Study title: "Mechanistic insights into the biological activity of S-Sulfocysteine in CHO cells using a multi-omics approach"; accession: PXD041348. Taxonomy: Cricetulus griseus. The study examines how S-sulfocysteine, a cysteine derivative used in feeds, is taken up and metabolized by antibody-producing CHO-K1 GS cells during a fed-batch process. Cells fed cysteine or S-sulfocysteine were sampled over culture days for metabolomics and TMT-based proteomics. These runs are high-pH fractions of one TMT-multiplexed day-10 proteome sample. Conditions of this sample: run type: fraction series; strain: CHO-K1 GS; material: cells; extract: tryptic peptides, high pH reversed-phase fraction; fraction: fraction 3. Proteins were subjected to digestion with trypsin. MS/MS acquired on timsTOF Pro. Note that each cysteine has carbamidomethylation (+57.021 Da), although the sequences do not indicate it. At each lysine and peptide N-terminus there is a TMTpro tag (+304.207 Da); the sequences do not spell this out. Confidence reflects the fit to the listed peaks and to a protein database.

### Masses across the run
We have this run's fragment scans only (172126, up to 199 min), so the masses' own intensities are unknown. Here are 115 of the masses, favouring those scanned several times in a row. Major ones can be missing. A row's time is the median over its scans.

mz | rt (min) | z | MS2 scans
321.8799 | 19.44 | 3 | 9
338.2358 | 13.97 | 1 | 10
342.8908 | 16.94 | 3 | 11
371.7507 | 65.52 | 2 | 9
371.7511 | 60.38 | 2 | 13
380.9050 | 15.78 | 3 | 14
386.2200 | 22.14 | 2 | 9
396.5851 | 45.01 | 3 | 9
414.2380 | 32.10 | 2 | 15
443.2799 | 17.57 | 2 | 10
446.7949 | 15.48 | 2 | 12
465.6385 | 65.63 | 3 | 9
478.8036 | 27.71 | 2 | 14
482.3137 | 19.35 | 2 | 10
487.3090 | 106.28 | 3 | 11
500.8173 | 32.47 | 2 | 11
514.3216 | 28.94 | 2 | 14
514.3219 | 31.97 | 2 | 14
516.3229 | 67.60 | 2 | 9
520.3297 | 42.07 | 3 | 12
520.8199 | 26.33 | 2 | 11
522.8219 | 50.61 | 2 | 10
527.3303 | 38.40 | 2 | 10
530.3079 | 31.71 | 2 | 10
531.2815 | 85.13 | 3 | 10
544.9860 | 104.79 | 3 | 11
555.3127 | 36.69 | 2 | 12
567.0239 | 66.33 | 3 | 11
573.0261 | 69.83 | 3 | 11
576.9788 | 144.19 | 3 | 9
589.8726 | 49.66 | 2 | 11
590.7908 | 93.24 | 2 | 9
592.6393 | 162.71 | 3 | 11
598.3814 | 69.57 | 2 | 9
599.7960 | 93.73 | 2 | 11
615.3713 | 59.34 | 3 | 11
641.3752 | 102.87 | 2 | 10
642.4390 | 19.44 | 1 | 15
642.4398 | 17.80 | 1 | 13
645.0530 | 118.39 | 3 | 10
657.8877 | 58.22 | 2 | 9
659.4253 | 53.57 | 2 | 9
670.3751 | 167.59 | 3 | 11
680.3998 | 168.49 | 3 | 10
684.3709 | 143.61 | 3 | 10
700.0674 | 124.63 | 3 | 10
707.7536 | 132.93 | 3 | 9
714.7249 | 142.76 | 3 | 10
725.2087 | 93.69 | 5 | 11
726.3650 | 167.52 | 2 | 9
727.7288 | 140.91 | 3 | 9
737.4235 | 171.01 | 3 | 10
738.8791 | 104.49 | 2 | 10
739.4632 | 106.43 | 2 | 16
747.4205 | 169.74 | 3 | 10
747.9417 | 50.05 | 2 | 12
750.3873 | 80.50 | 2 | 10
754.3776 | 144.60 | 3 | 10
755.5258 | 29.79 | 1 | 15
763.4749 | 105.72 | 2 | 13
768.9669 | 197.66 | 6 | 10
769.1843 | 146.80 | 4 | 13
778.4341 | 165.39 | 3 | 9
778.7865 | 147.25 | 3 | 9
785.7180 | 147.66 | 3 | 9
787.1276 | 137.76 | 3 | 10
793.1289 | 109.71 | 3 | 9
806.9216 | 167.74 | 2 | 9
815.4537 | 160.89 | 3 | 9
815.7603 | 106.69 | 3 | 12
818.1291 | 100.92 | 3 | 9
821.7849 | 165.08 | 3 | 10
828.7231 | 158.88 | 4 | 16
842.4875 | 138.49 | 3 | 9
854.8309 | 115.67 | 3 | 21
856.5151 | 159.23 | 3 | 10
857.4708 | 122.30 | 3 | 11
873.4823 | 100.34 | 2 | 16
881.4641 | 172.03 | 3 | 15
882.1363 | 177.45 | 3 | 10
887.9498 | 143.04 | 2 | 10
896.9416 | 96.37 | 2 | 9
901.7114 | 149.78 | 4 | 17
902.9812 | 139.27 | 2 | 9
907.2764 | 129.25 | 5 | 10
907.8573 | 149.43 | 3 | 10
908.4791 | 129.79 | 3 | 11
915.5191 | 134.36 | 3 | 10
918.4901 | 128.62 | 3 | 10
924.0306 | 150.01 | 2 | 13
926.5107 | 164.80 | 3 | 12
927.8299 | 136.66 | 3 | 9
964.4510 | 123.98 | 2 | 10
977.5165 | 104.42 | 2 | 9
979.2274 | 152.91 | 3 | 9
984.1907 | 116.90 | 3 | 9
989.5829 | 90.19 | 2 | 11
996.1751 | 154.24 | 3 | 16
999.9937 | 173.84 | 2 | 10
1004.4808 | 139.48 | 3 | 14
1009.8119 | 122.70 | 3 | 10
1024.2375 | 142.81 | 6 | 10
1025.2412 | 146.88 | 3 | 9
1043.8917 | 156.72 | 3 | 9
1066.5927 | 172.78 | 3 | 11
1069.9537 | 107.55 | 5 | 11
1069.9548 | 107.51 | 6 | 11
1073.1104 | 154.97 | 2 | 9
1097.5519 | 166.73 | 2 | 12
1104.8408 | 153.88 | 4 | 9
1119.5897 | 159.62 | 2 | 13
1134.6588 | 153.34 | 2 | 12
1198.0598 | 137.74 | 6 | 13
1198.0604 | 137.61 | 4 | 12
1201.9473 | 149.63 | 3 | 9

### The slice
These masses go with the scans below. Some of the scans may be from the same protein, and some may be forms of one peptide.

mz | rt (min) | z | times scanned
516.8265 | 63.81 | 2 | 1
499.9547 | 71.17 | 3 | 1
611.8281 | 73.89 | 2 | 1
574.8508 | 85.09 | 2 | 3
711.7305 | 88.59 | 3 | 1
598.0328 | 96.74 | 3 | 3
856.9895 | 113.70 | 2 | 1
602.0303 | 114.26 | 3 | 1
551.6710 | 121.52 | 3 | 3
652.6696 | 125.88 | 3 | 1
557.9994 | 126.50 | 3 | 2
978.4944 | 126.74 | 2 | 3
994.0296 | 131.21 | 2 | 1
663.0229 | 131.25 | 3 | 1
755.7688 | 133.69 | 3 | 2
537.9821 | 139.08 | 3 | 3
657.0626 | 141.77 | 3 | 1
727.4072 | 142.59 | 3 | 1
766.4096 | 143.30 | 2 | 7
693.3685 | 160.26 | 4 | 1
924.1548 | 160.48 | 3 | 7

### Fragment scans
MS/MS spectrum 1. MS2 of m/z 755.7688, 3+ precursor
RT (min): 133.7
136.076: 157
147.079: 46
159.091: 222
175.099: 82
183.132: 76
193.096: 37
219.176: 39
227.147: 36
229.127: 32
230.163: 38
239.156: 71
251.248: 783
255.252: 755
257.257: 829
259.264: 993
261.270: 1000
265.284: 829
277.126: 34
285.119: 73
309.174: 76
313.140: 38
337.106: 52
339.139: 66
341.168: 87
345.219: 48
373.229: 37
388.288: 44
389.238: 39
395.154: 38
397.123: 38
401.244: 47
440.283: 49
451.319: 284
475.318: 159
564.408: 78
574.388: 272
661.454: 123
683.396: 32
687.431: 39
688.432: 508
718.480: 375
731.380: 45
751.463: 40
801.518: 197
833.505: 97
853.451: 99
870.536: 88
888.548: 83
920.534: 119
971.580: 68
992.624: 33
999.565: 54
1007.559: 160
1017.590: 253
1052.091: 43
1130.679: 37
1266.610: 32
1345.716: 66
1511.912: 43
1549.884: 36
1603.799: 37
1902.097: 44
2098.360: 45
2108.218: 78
Putative peptide: GIVNLSELQSSDGPLK - 0.99
From: Decaprenyl-diphosphate synthase subunit 2 (Pdss2, G3GXJ5)
Assignments: 451.319 (y1) | 475.318 (b2) | 564.408 (y2) | 574.388 (b3) | 661.454 (y3) | 688.432 (b4) | 718.480 (y4) | 801.518 (b5) | 833.505 (y5) | 870.536 (b6-H2O) | 888.548 (b6) | 920.534 (y6) | 999.565 (b7-H2O) | 1007.559 (y7) | 1017.590 (b7) | 1130.679 (b8)

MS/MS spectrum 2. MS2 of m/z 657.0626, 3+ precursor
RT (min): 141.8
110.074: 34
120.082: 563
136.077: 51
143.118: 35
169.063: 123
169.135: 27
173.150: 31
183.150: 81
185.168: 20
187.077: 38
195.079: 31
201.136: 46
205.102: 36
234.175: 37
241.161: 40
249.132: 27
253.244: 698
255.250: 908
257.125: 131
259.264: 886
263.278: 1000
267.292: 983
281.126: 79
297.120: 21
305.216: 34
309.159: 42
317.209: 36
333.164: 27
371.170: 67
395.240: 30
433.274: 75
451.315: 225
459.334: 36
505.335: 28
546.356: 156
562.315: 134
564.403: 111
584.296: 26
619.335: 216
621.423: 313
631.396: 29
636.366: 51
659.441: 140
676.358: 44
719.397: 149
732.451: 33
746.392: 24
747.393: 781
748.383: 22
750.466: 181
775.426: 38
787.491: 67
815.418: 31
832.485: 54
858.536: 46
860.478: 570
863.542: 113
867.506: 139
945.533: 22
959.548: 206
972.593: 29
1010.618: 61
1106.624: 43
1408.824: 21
Putative peptide: EQGQLVFLEGLK - 0.98
From: Elongator complex protein 6 (I79_011290, G3HKR1)
Assignments: 120.082 (immonium F) | 305.216 (tag ion) | 451.315 (y1) | 562.315 (b2) | 564.403 (y2) | 619.335 (b3) | 621.423 (y3) | 719.397 (a4) | 732.451 (y4-H2O) | 747.393 (b4) | 750.466 (y4) | 832.485 (a5) | 860.478 (b5) | 863.542 (y5) | 959.548 (b6) | 1010.618 (y6)

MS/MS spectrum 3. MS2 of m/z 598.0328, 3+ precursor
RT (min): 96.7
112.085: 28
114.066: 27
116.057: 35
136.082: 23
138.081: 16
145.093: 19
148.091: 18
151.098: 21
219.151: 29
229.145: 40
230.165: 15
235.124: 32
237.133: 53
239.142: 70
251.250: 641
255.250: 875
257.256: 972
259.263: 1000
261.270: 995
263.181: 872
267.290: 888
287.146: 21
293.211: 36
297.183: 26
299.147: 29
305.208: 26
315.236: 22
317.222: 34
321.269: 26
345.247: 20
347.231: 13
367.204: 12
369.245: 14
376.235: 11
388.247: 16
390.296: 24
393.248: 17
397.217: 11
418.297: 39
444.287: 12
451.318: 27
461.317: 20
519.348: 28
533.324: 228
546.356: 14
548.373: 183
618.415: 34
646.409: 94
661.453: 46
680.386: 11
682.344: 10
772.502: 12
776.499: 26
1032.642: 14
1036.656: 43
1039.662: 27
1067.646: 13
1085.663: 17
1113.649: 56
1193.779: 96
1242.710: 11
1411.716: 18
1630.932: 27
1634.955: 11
Putative peptide: none found

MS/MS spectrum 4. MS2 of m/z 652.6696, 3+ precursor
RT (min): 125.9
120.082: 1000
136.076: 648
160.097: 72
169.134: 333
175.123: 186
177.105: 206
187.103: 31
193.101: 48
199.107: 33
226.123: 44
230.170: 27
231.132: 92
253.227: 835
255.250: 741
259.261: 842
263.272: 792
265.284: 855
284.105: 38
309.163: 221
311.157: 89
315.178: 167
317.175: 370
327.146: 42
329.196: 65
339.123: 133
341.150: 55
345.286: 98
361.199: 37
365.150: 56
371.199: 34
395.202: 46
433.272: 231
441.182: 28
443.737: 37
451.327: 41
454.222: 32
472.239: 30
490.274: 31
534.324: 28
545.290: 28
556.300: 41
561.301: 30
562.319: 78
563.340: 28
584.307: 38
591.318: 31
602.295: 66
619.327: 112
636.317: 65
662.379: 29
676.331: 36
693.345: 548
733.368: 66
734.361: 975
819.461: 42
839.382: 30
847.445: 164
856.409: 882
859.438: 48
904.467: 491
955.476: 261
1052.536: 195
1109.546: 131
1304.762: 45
Putative peptide: QEGDLGPVYGFQWR - 0.99
From: Thymidylate synthase (H671_2g7347, A0A061ICZ5)
Assignments: 120.082 (immonium F) | 136.076 (immonium Y) | 361.199 (y2) | 433.272 (b1) | 534.324 (a2) | 545.290 (b2-NH3) | 562.319 (b2) | 636.317 (y4) | 693.345 (y5) | 734.361 (b4) | 839.382 (y6-NH3) | 847.445 (b5) | 856.409 (y6) | 904.467 (b6) | 955.476 (y7) | 1052.536 (y8) | 1109.546 (y9)

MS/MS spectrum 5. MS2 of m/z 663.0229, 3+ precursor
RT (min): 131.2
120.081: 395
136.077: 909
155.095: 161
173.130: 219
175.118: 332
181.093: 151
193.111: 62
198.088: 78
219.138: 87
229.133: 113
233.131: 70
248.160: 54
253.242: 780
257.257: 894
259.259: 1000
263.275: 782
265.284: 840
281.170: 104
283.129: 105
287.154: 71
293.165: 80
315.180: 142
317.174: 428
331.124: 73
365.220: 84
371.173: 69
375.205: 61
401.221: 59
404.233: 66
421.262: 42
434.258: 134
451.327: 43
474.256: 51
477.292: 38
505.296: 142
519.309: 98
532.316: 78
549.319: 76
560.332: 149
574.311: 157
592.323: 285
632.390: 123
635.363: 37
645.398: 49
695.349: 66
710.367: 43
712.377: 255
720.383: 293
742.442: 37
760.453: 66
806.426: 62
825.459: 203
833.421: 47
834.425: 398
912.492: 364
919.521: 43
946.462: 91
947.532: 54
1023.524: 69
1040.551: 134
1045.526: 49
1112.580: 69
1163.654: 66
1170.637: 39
Putative peptide: EASAGNLQSLYQFVR - 0.99
From: Elongator complex protein 6 (I79_011290, G3HKR1)
Assignments: 120.081 (immonium F) | 136.077 (immonium Y) | 175.118 (y1) | 375.205 (internal QFV) | 404.233 (y3-NH3) | 421.262 (y3) | 434.258 (b1) | 477.292 (a2) | 505.296 (b2) | 549.319 (y4) | 574.311 (b3-H2O) | 592.323 (b3) | 695.349 (y5-NH3) | 712.377 (y5) | 720.383 (b5) | 806.426 (a6) | 825.459 (y6) | 834.425 (b6) | 912.492 (y7) | 1023.524 (y8-NH3) | 1040.551 (y8)

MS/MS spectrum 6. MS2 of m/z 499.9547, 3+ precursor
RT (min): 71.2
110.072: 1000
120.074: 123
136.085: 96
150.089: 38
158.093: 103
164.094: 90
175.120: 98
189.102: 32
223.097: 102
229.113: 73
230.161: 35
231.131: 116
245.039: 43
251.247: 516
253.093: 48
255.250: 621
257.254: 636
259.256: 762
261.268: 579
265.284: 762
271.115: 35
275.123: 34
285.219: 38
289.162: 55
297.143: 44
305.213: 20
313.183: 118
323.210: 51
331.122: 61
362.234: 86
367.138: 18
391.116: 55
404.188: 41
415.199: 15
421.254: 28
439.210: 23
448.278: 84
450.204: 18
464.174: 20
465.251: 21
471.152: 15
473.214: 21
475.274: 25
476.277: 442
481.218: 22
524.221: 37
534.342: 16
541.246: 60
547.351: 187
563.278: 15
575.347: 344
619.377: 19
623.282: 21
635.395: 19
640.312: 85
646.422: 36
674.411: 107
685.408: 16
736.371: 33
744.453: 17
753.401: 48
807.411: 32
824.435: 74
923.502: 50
Putative peptide: GNVVALVHDNR - 0.99
From: Elongator complex protein 6 (I79_011290, G3HKR1)
Assignments: 110.072 (immonium H) | 158.093 (y1-NH3) | 175.120 (y1) | 289.162 (y2) | 305.213 (tag ion) | 362.234 (b1) | 367.138 (internal HDN) | 404.188 (y3) | 421.254 (internal ALVH) | 448.278 (a2) | 476.277 (b2) | 524.221 (y4-NH3) | 541.246 (y4) | 547.351 (a3) | 575.347 (b3) | 623.282 (y5-NH3) | 640.312 (y5) | 646.422 (a4) | 674.411 (b4) | 736.371 (y6-NH3) | 753.401 (y6) | 807.411 (y7-NH3) | 824.435 (y7) | 923.502 (y8)

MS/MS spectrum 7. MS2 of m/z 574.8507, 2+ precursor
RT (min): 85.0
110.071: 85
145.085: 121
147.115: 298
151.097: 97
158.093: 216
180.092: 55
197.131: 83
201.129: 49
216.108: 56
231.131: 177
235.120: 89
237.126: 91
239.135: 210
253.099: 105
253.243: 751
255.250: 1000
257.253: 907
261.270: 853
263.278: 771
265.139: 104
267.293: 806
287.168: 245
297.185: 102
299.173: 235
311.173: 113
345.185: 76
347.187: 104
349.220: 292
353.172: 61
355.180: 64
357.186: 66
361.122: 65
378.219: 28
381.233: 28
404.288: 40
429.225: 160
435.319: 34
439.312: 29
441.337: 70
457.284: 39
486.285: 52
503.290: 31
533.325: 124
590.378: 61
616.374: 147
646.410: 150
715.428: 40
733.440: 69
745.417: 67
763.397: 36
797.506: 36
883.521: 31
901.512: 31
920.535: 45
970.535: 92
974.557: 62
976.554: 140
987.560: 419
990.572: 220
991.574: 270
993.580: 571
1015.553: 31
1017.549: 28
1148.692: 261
Putative peptide: VELSQLR - 0.90
From: Large ribosomal subunit protein uL29 (Rpl35, A0A8C2QIT5)
Assignments: 158.093 (y1-NH3) | 404.288 (b1) | 503.290 (y4) | 533.325 (b2) | 616.374 (y5) | 646.410 (b3) | 715.428 (b4-H2O) | 733.440 (b4) | 745.417 (y6) | 1148.692 (parent)

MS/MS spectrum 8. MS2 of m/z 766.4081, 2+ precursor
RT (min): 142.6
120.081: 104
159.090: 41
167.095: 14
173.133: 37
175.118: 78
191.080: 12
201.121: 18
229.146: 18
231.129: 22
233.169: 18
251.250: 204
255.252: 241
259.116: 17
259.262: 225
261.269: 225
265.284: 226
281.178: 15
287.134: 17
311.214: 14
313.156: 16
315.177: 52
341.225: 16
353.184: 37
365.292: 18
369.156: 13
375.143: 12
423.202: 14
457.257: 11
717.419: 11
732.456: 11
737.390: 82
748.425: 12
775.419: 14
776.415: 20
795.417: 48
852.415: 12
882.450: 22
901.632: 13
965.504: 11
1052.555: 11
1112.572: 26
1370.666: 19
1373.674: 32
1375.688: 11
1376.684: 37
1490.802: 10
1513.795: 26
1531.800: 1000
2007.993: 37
Putative peptide: DFLDSLGFSAR - 0.90
From: Thymidylate synthase (H671_2g7347, A0A061ICZ5)
Assignments: 120.081 (immonium F) | 175.118 (y1) | 315.177 (y3-H2O) | 737.390 (y7) | 795.417 (b4) | 852.415 (y8) | 882.450 (b5) | 965.504 (y9) | 1052.555 (b7) | 1112.572 (y10) | 1531.800 (parent)

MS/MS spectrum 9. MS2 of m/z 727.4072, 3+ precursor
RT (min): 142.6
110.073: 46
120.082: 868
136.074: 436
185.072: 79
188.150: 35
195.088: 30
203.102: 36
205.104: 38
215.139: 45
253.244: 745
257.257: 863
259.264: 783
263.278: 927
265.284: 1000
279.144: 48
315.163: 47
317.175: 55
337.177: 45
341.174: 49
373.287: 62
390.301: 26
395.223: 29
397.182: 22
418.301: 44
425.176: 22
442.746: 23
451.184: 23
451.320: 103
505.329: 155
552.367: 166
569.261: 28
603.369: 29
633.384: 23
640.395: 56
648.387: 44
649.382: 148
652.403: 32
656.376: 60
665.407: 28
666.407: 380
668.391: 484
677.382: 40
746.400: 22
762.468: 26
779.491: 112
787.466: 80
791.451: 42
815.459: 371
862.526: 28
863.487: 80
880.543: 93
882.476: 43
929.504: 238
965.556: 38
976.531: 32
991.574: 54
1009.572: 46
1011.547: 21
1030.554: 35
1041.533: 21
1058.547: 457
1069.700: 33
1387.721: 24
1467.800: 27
Putative peptide: LSYFNELETINTK - 0.99
From: Conserved oligomeric Golgi complex subunit 3 (Cog3, A0A8C2MYT9)
Assignments: 120.082 (immonium F) | 136.074 (immonium Y) | 215.139 (internal TI) | 390.301 (a1) | 418.301 (b1) | 451.320 (y1) | 505.329 (b2) | 552.367 (y2) | 640.395 (a3) | 649.382 (y3-NH3) | 666.407 (y3) | 668.391 (b3) | 762.468 (y4-NH3) | 779.491 (y4) | 787.466 (a4) | 815.459 (b4) | 862.526 (y5-H2O) | 880.543 (y5) | 929.504 (b5) | 991.574 (y6-H2O) | 1009.572 (y6) | 1030.554 (a6) | 1041.533 (b6-NH3) | 1058.547 (b6)

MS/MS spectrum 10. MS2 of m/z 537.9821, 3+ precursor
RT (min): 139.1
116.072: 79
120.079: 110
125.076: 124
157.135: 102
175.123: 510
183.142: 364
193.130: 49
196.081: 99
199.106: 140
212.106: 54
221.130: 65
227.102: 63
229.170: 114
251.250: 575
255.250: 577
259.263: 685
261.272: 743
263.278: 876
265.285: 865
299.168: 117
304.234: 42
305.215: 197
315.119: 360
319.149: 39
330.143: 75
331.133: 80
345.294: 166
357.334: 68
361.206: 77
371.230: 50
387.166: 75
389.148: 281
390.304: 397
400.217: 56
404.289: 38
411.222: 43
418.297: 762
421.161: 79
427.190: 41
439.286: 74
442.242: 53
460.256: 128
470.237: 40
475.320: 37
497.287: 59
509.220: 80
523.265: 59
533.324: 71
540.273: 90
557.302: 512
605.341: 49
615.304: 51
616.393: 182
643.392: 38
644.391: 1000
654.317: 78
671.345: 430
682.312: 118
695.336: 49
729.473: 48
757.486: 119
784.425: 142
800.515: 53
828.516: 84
Putative peptide: IPELAINPLGDR - 0.99
From: Calcineurin B homologous protein 1 (Chp1, A0A8C2MQM8)
Assignments: 299.168 (internal AIN) | 305.215 (tag ion) | 330.143 (y3-NH3) | 390.304 (a1) | 411.222 (internal PELA) | 418.297 (b1) | 442.242 (y4-H2O) | 460.256 (y4) | 540.273 (y5-NH3) | 557.302 (y5) | 616.393 (a3) | 644.391 (b3) | 654.317 (y6-NH3) | 671.345 (y6) | 757.486 (b4) | 784.425 (y7) | 800.515 (a5) | 828.516 (b5)

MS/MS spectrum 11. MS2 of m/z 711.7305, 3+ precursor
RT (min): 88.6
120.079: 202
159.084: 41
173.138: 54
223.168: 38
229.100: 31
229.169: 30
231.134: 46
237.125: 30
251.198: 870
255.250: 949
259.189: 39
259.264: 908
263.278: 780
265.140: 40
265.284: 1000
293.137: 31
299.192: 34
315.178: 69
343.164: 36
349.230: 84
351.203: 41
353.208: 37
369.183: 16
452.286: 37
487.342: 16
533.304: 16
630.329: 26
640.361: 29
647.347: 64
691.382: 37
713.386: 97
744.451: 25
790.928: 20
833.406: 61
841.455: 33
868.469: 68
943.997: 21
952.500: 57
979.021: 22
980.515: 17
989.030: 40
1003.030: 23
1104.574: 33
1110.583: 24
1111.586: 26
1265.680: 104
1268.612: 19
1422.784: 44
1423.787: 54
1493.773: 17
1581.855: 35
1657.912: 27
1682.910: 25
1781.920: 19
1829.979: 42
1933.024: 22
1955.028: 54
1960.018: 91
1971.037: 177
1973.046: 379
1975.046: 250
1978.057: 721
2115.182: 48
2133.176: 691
Putative peptide: FTSLDKGENGTLSR - 0.90
From: Calcineurin B homologous protein 1 (Chp1, A0A8C2MQM8)
Assignments: 120.079 (immonium F) | 315.178 (y6-H2O^2+) | 452.286 (b1) | 533.304 (y5) | 630.329 (y6-NH3) | 640.361 (b3) | 647.347 (y6) | 790.928 (y12^2+) | 833.406 (y8) | 841.455 (y13^2+) | 868.469 (b5) | 1657.912 (b10) | 2133.176 (parent)

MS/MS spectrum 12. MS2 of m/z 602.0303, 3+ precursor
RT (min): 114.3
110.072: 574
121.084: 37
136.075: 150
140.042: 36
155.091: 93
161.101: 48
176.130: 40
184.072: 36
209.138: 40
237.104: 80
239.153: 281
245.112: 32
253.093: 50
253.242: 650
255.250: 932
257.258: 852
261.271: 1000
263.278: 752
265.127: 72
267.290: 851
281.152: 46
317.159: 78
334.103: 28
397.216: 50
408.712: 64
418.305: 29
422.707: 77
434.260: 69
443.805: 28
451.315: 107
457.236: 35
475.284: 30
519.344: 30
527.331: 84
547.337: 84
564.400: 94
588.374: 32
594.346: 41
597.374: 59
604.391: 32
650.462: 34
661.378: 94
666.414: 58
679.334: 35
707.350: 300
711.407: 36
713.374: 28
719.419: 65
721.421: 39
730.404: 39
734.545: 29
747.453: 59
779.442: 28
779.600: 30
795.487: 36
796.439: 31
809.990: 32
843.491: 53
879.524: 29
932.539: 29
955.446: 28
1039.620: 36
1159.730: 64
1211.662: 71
Putative peptide: GTEDHLLGILK - 0.55
From: PWWP domain containing 3B (Pwwp3b, A0A8C2LVS9), if the peptide is right
Assignments: 110.072 (immonium H) | 422.707 (b5^2+) | 451.315 (y1) | 564.400 (y2) | 707.350 (b4)

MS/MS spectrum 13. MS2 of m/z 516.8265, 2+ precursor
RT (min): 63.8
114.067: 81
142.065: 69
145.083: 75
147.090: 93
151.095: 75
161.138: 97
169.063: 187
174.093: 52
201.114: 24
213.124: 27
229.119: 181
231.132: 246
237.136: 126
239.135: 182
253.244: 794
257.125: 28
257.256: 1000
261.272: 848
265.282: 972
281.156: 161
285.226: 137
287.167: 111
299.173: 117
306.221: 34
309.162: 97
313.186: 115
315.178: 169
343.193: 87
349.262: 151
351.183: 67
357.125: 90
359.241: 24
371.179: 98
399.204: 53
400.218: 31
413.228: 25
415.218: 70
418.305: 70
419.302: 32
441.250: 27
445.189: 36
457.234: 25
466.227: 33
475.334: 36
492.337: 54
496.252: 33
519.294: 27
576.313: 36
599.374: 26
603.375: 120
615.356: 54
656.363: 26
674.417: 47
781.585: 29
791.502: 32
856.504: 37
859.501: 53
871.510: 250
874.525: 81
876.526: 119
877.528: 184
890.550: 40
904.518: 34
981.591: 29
Putative peptide: IGQAIAR - 0.80
From: Glyoxylate reductase/hydroxypyruvate reductase (Grhpr, A0A3L7I372), if the peptide is right
Assignments: 359.241 (y3) | 418.305 (b1) | 603.375 (b3) | 615.356 (y6) | 674.417 (b4)

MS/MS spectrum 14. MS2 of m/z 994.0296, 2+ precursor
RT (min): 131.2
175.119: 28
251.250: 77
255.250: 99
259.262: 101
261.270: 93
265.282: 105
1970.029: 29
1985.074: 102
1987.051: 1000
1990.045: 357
Putative peptide: EASAGNLQSLYQFVR - 0.60
From: Elongator complex protein 6 (I79_011290, G3HKR1), if the peptide is right
Assignments: 175.119 (y1) | 1987.051 (parent)

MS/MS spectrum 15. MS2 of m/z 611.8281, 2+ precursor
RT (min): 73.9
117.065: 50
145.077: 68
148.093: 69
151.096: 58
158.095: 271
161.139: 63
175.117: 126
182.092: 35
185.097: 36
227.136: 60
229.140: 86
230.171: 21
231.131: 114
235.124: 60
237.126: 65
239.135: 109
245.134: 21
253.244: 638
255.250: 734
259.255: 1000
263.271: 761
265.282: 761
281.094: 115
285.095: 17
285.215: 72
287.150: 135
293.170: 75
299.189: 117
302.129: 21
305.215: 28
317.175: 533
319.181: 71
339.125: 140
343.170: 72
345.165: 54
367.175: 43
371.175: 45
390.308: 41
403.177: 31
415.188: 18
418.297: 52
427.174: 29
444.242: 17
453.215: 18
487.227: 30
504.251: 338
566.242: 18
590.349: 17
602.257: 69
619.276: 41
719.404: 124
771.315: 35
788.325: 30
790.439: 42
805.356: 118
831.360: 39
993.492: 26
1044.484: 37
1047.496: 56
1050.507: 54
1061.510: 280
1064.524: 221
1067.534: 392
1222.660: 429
Putative peptide: IWDANGSR - 0.90
From: Thymidylate synthase (H671_2g7347, A0A061ICZ5)
Assignments: 175.117 (y1) | 305.215 (tag ion) | 403.177 (y7^2+) | 418.297 (b1) | 487.227 (y5-NH3) | 504.251 (y5) | 602.257 (y6-NH3) | 619.276 (y6) | 719.404 (b3) | 788.325 (y7-NH3) | 790.439 (b4) | 805.356 (y7)

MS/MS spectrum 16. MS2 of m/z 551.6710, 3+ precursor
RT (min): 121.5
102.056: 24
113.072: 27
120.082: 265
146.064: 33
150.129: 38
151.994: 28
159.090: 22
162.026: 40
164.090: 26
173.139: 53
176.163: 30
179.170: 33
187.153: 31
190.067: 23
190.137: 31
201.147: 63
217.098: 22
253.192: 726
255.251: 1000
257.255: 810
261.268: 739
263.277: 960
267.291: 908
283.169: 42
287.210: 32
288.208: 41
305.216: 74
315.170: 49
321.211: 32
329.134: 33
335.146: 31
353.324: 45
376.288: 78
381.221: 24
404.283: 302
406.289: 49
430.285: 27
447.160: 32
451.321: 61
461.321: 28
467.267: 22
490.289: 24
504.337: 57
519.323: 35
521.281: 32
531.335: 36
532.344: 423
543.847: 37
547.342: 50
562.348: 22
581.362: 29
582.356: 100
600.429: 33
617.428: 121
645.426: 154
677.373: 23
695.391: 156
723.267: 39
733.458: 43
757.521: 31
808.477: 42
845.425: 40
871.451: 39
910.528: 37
Putative peptide: VQILSLDEK - 0.98
From: PWWP domain containing 3B (Pwwp3b, A0A8C2LVS9)
Assignments: 102.056 (immonium E) | 305.216 (tag ion) | 376.288 (a1) | 404.283 (b1) | 451.321 (y1) | 532.344 (b2) | 562.348 (y2-H2O) | 617.428 (a3) | 645.426 (b3) | 677.373 (y3-H2O) | 695.391 (y3) | 808.477 (y4)

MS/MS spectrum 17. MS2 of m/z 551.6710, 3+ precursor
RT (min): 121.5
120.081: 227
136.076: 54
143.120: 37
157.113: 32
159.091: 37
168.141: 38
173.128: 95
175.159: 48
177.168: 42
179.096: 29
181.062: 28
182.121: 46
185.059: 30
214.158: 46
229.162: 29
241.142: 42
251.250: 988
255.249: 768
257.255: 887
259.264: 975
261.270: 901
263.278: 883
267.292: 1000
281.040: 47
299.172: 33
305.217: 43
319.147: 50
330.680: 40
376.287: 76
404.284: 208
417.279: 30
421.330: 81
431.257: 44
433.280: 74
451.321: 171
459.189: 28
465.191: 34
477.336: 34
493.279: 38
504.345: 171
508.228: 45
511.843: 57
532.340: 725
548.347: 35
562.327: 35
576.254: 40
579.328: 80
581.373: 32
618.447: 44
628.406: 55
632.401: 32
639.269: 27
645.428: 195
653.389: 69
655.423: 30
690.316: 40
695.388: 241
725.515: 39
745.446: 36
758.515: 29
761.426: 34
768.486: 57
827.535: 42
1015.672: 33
The same precursor as scan 16 and at about the same time. Shared peaks include that scan's b1, b2, b3, y1 and y3.
Putative peptide: VQILSLDEK - 0.95
From: PWWP domain containing 3B (Pwwp3b, A0A8C2LVS9)
Assignments: 305.217 (tag ion) | 376.287 (a1) | 404.284 (b1) | 451.321 (y1) | 504.345 (a2) | 532.340 (b2) | 628.406 (b3-NH3) | 645.428 (b3) | 695.388 (y3) | 758.515 (b4) | 827.535 (b5-H2O)

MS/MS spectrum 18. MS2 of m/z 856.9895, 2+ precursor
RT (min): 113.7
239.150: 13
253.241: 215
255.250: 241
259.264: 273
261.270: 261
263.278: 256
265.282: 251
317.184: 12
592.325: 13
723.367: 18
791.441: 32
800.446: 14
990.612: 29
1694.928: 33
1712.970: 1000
Putative peptide: GETMPSELKL - 0.90
From: Glyoxylate reductase/hydroxypyruvate reductase (Grhpr, A0A3L7I372)
Assignments: 592.325 (b3) | 723.367 (b4) | 791.441 (b9^2+) | 990.612 (y6) | 1712.970 (parent)

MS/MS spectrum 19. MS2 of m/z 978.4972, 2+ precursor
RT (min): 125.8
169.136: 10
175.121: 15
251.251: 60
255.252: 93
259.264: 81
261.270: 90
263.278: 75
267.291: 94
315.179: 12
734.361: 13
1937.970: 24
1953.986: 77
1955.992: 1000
Putative peptide: QEGDLGPVYGFQWR - 0.60
From: Thymidylate synthase (H671_2g7347, A0A061ICZ5), if the peptide is right
Assignments: 175.121 (y1) | 734.361 (b4) | 1955.992 (parent)

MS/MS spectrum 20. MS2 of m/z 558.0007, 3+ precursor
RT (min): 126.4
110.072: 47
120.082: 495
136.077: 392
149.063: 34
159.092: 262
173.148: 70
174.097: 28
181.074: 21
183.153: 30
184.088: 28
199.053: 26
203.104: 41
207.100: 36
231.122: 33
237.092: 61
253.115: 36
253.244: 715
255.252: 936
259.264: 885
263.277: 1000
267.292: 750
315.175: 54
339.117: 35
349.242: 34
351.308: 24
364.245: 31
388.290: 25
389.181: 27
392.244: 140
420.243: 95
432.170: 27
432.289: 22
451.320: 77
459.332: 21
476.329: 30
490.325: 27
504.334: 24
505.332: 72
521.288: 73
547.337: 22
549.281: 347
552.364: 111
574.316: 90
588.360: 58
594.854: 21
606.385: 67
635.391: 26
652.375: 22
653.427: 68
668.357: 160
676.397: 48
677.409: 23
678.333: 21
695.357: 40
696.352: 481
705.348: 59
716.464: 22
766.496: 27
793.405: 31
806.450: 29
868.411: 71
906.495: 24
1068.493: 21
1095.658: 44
Putative peptide: DEFPLLTTK - 0.99
From: Thymidylate synthase (H671_2g7347, A0A061ICZ5)
Assignments: 120.082 (immonium F) | 392.244 (a1) | 420.243 (b1) | 451.320 (y1) | 521.288 (a2) | 549.281 (b2) | 552.364 (y2) | 653.427 (y3) | 668.357 (a3) | 678.333 (b3-H2O) | 696.352 (b3) | 766.496 (y4) | 793.405 (b4) | 906.495 (b5)

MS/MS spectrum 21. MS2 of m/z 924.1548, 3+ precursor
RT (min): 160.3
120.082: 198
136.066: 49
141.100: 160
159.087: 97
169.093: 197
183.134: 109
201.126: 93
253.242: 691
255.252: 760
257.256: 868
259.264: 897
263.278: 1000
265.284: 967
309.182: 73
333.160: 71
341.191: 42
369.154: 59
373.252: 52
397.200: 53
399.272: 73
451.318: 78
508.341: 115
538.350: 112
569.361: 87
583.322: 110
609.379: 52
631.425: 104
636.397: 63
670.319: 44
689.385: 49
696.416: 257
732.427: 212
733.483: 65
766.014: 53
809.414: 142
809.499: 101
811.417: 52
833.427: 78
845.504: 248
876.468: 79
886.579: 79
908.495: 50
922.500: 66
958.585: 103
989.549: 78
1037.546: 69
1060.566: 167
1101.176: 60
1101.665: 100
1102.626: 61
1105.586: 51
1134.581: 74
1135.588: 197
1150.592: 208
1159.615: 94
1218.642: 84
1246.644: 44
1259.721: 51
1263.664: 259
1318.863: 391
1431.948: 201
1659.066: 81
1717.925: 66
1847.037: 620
Putative peptide: MFPELNNLLGTTPDGTEQGK - 0.90
From: Elongator complex protein 6 (I79_011290, G3HKR1)
Assignments: 120.082 (immonium F) | 451.318 (y1) | 508.341 (y2) | 583.322 (b2) | 636.397 (y3) | 809.414 (b4) | 922.500 (b5) | 1135.588 (y8) | 1150.592 (b7) | 1246.644 (b8-NH3) | 1263.664 (b8)
Likely also present: AQVEIITDGEEPAEMIQVLGPKPALK [z=4] - 845.504 (b5) | 958.585 (b6) | 1318.863 (y7) | 1431.948 (y8) | 1659.066 (y10)

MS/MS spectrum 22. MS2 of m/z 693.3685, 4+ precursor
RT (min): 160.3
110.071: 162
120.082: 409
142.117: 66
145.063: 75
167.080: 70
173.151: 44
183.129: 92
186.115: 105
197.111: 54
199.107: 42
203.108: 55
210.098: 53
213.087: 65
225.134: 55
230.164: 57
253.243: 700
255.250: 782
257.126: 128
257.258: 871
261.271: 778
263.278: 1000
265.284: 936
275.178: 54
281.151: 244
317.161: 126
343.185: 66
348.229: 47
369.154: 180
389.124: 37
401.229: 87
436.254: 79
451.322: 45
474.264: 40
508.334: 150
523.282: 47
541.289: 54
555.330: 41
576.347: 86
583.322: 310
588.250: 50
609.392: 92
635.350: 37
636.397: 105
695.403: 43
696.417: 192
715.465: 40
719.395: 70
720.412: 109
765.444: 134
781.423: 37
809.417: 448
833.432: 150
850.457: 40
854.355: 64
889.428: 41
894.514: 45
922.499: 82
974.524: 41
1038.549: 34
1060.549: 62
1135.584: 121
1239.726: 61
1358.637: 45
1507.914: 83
Same neutral mass as scan 21, at another charge and at about the same time. Recurring here: scan 21's b2, b4, b5, y1, y2, y3 and y8.
Putative peptide: MFPELNNLLGTTPDGTEQGK - 0.99
From: Elongator complex protein 6 (I79_011290, G3HKR1)
Assignments: 120.082 (immonium F) | 436.254 (b1) | 451.322 (y1) | 508.334 (y2) | 555.330 (a2) | 583.322 (b2) | 636.397 (y3) | 765.444 (y4) | 781.423 (a4) | 809.417 (b4) | 922.499 (b5) | 1038.549 (y7) | 1135.584 (y8)

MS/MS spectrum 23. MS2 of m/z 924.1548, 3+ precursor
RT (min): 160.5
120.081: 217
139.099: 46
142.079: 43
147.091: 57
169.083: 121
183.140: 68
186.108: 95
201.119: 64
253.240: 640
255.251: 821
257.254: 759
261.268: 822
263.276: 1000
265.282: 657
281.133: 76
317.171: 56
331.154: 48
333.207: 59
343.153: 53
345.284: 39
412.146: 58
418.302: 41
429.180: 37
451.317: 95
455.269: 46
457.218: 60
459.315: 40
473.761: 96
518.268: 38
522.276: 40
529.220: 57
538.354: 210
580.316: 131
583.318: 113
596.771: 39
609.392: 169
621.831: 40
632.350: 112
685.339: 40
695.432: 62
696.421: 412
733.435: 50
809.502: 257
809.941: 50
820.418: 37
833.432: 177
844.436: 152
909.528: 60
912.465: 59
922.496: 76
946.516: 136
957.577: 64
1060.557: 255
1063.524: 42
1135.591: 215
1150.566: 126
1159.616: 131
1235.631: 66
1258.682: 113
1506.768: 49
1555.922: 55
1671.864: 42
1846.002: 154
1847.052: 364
Same precursor as scan 21 and at about the same time. Recurring here: that scan's b2, b5, y1 and y8.
Putative peptide: MFPELNNLLGTTPDGTEQGK - 0.90
From: Elongator complex protein 6 (I79_011290, G3HKR1)
Assignments: 120.081 (immonium F) | 451.317 (y1) | 583.318 (b2) | 922.496 (b5) | 1135.591 (y8)

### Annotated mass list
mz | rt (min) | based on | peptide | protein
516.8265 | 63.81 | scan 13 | IGQAIAR (uncertain) | Grhpr, if the peptide is right
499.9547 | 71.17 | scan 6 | GNVVALVHDNR | Elongator complex protein 6 (G3HKR1)
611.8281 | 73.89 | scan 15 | IWDANGSR | Thymidylate synthase (A0A061ICZ5)
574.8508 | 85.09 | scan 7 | VELSQLR | Rpl35
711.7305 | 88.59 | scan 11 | FTSLDKGENGTLSR | Chp1
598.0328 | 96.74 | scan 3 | unlabelled | -
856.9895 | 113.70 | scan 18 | GETMPSELKL | Grhpr
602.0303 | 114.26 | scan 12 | GTEDHLLGILK (uncertain) | Pwwp3b, if the peptide is right
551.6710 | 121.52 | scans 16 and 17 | VQILSLDEK | Pwwp3b
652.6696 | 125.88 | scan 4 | QEGDLGPVYGFQWR | Thymidylate synthase (A0A061ICZ5)
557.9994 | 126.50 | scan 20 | DEFPLLTTK | Thymidylate synthase (A0A061ICZ5)
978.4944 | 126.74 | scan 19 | QEGDLGPVYGFQWR (uncertain) | Thymidylate synthase (A0A061ICZ5), if the peptide is right
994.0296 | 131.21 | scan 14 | EASAGNLQSLYQFVR (uncertain) | Elongator complex protein 6 (G3HKR1), if the peptide is right
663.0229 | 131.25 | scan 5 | EASAGNLQSLYQFVR | Elongator complex protein 6 (G3HKR1)
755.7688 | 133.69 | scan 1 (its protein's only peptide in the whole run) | GIVNLSELQSSDGPLK | Pdss2 (rests on one peptide)
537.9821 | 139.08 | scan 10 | IPELAINPLGDR | Chp1
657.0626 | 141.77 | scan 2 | EQGQLVFLEGLK | Elongator complex protein 6 (G3HKR1)
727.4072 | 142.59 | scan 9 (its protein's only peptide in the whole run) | LSYFNELETINTK | Cog3 (rests on one peptide)
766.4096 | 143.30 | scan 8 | DFLDSLGFSAR | Thymidylate synthase (A0A061ICZ5)
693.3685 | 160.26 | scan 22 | MFPELNNLLGTTPDGTEQGK | Elongator complex protein 6 (G3HKR1)
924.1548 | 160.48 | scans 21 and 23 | MFPELNNLLGTTPDGTEQGK | Elongator complex protein 6 (G3HKR1)

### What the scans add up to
- Scans 2, 5, 6, 21, 22 and 23: 4 peptides of Elongator complex protein 6 (I79_011290, G3HKR1). These scans cover residues 1-20, 77-88, 109-123 and 220-230 of its 300 residues. Scan 14 may belong here too.
- Scans 4, 8, 15 and 20: 4 peptides of Thymidylate synthase (H671_2g7347, A0A061ICZ5). These scans cover residues 92-100 and 131-163 of its 336 residues. Scan 19 may belong here too.
- Scans 10 and 11: 2 peptides of Calcineurin B homologous protein 1 (Chp1, A0A8C2MQM8). These scans cover residues 35-48 and 54-65 of its 195 residues.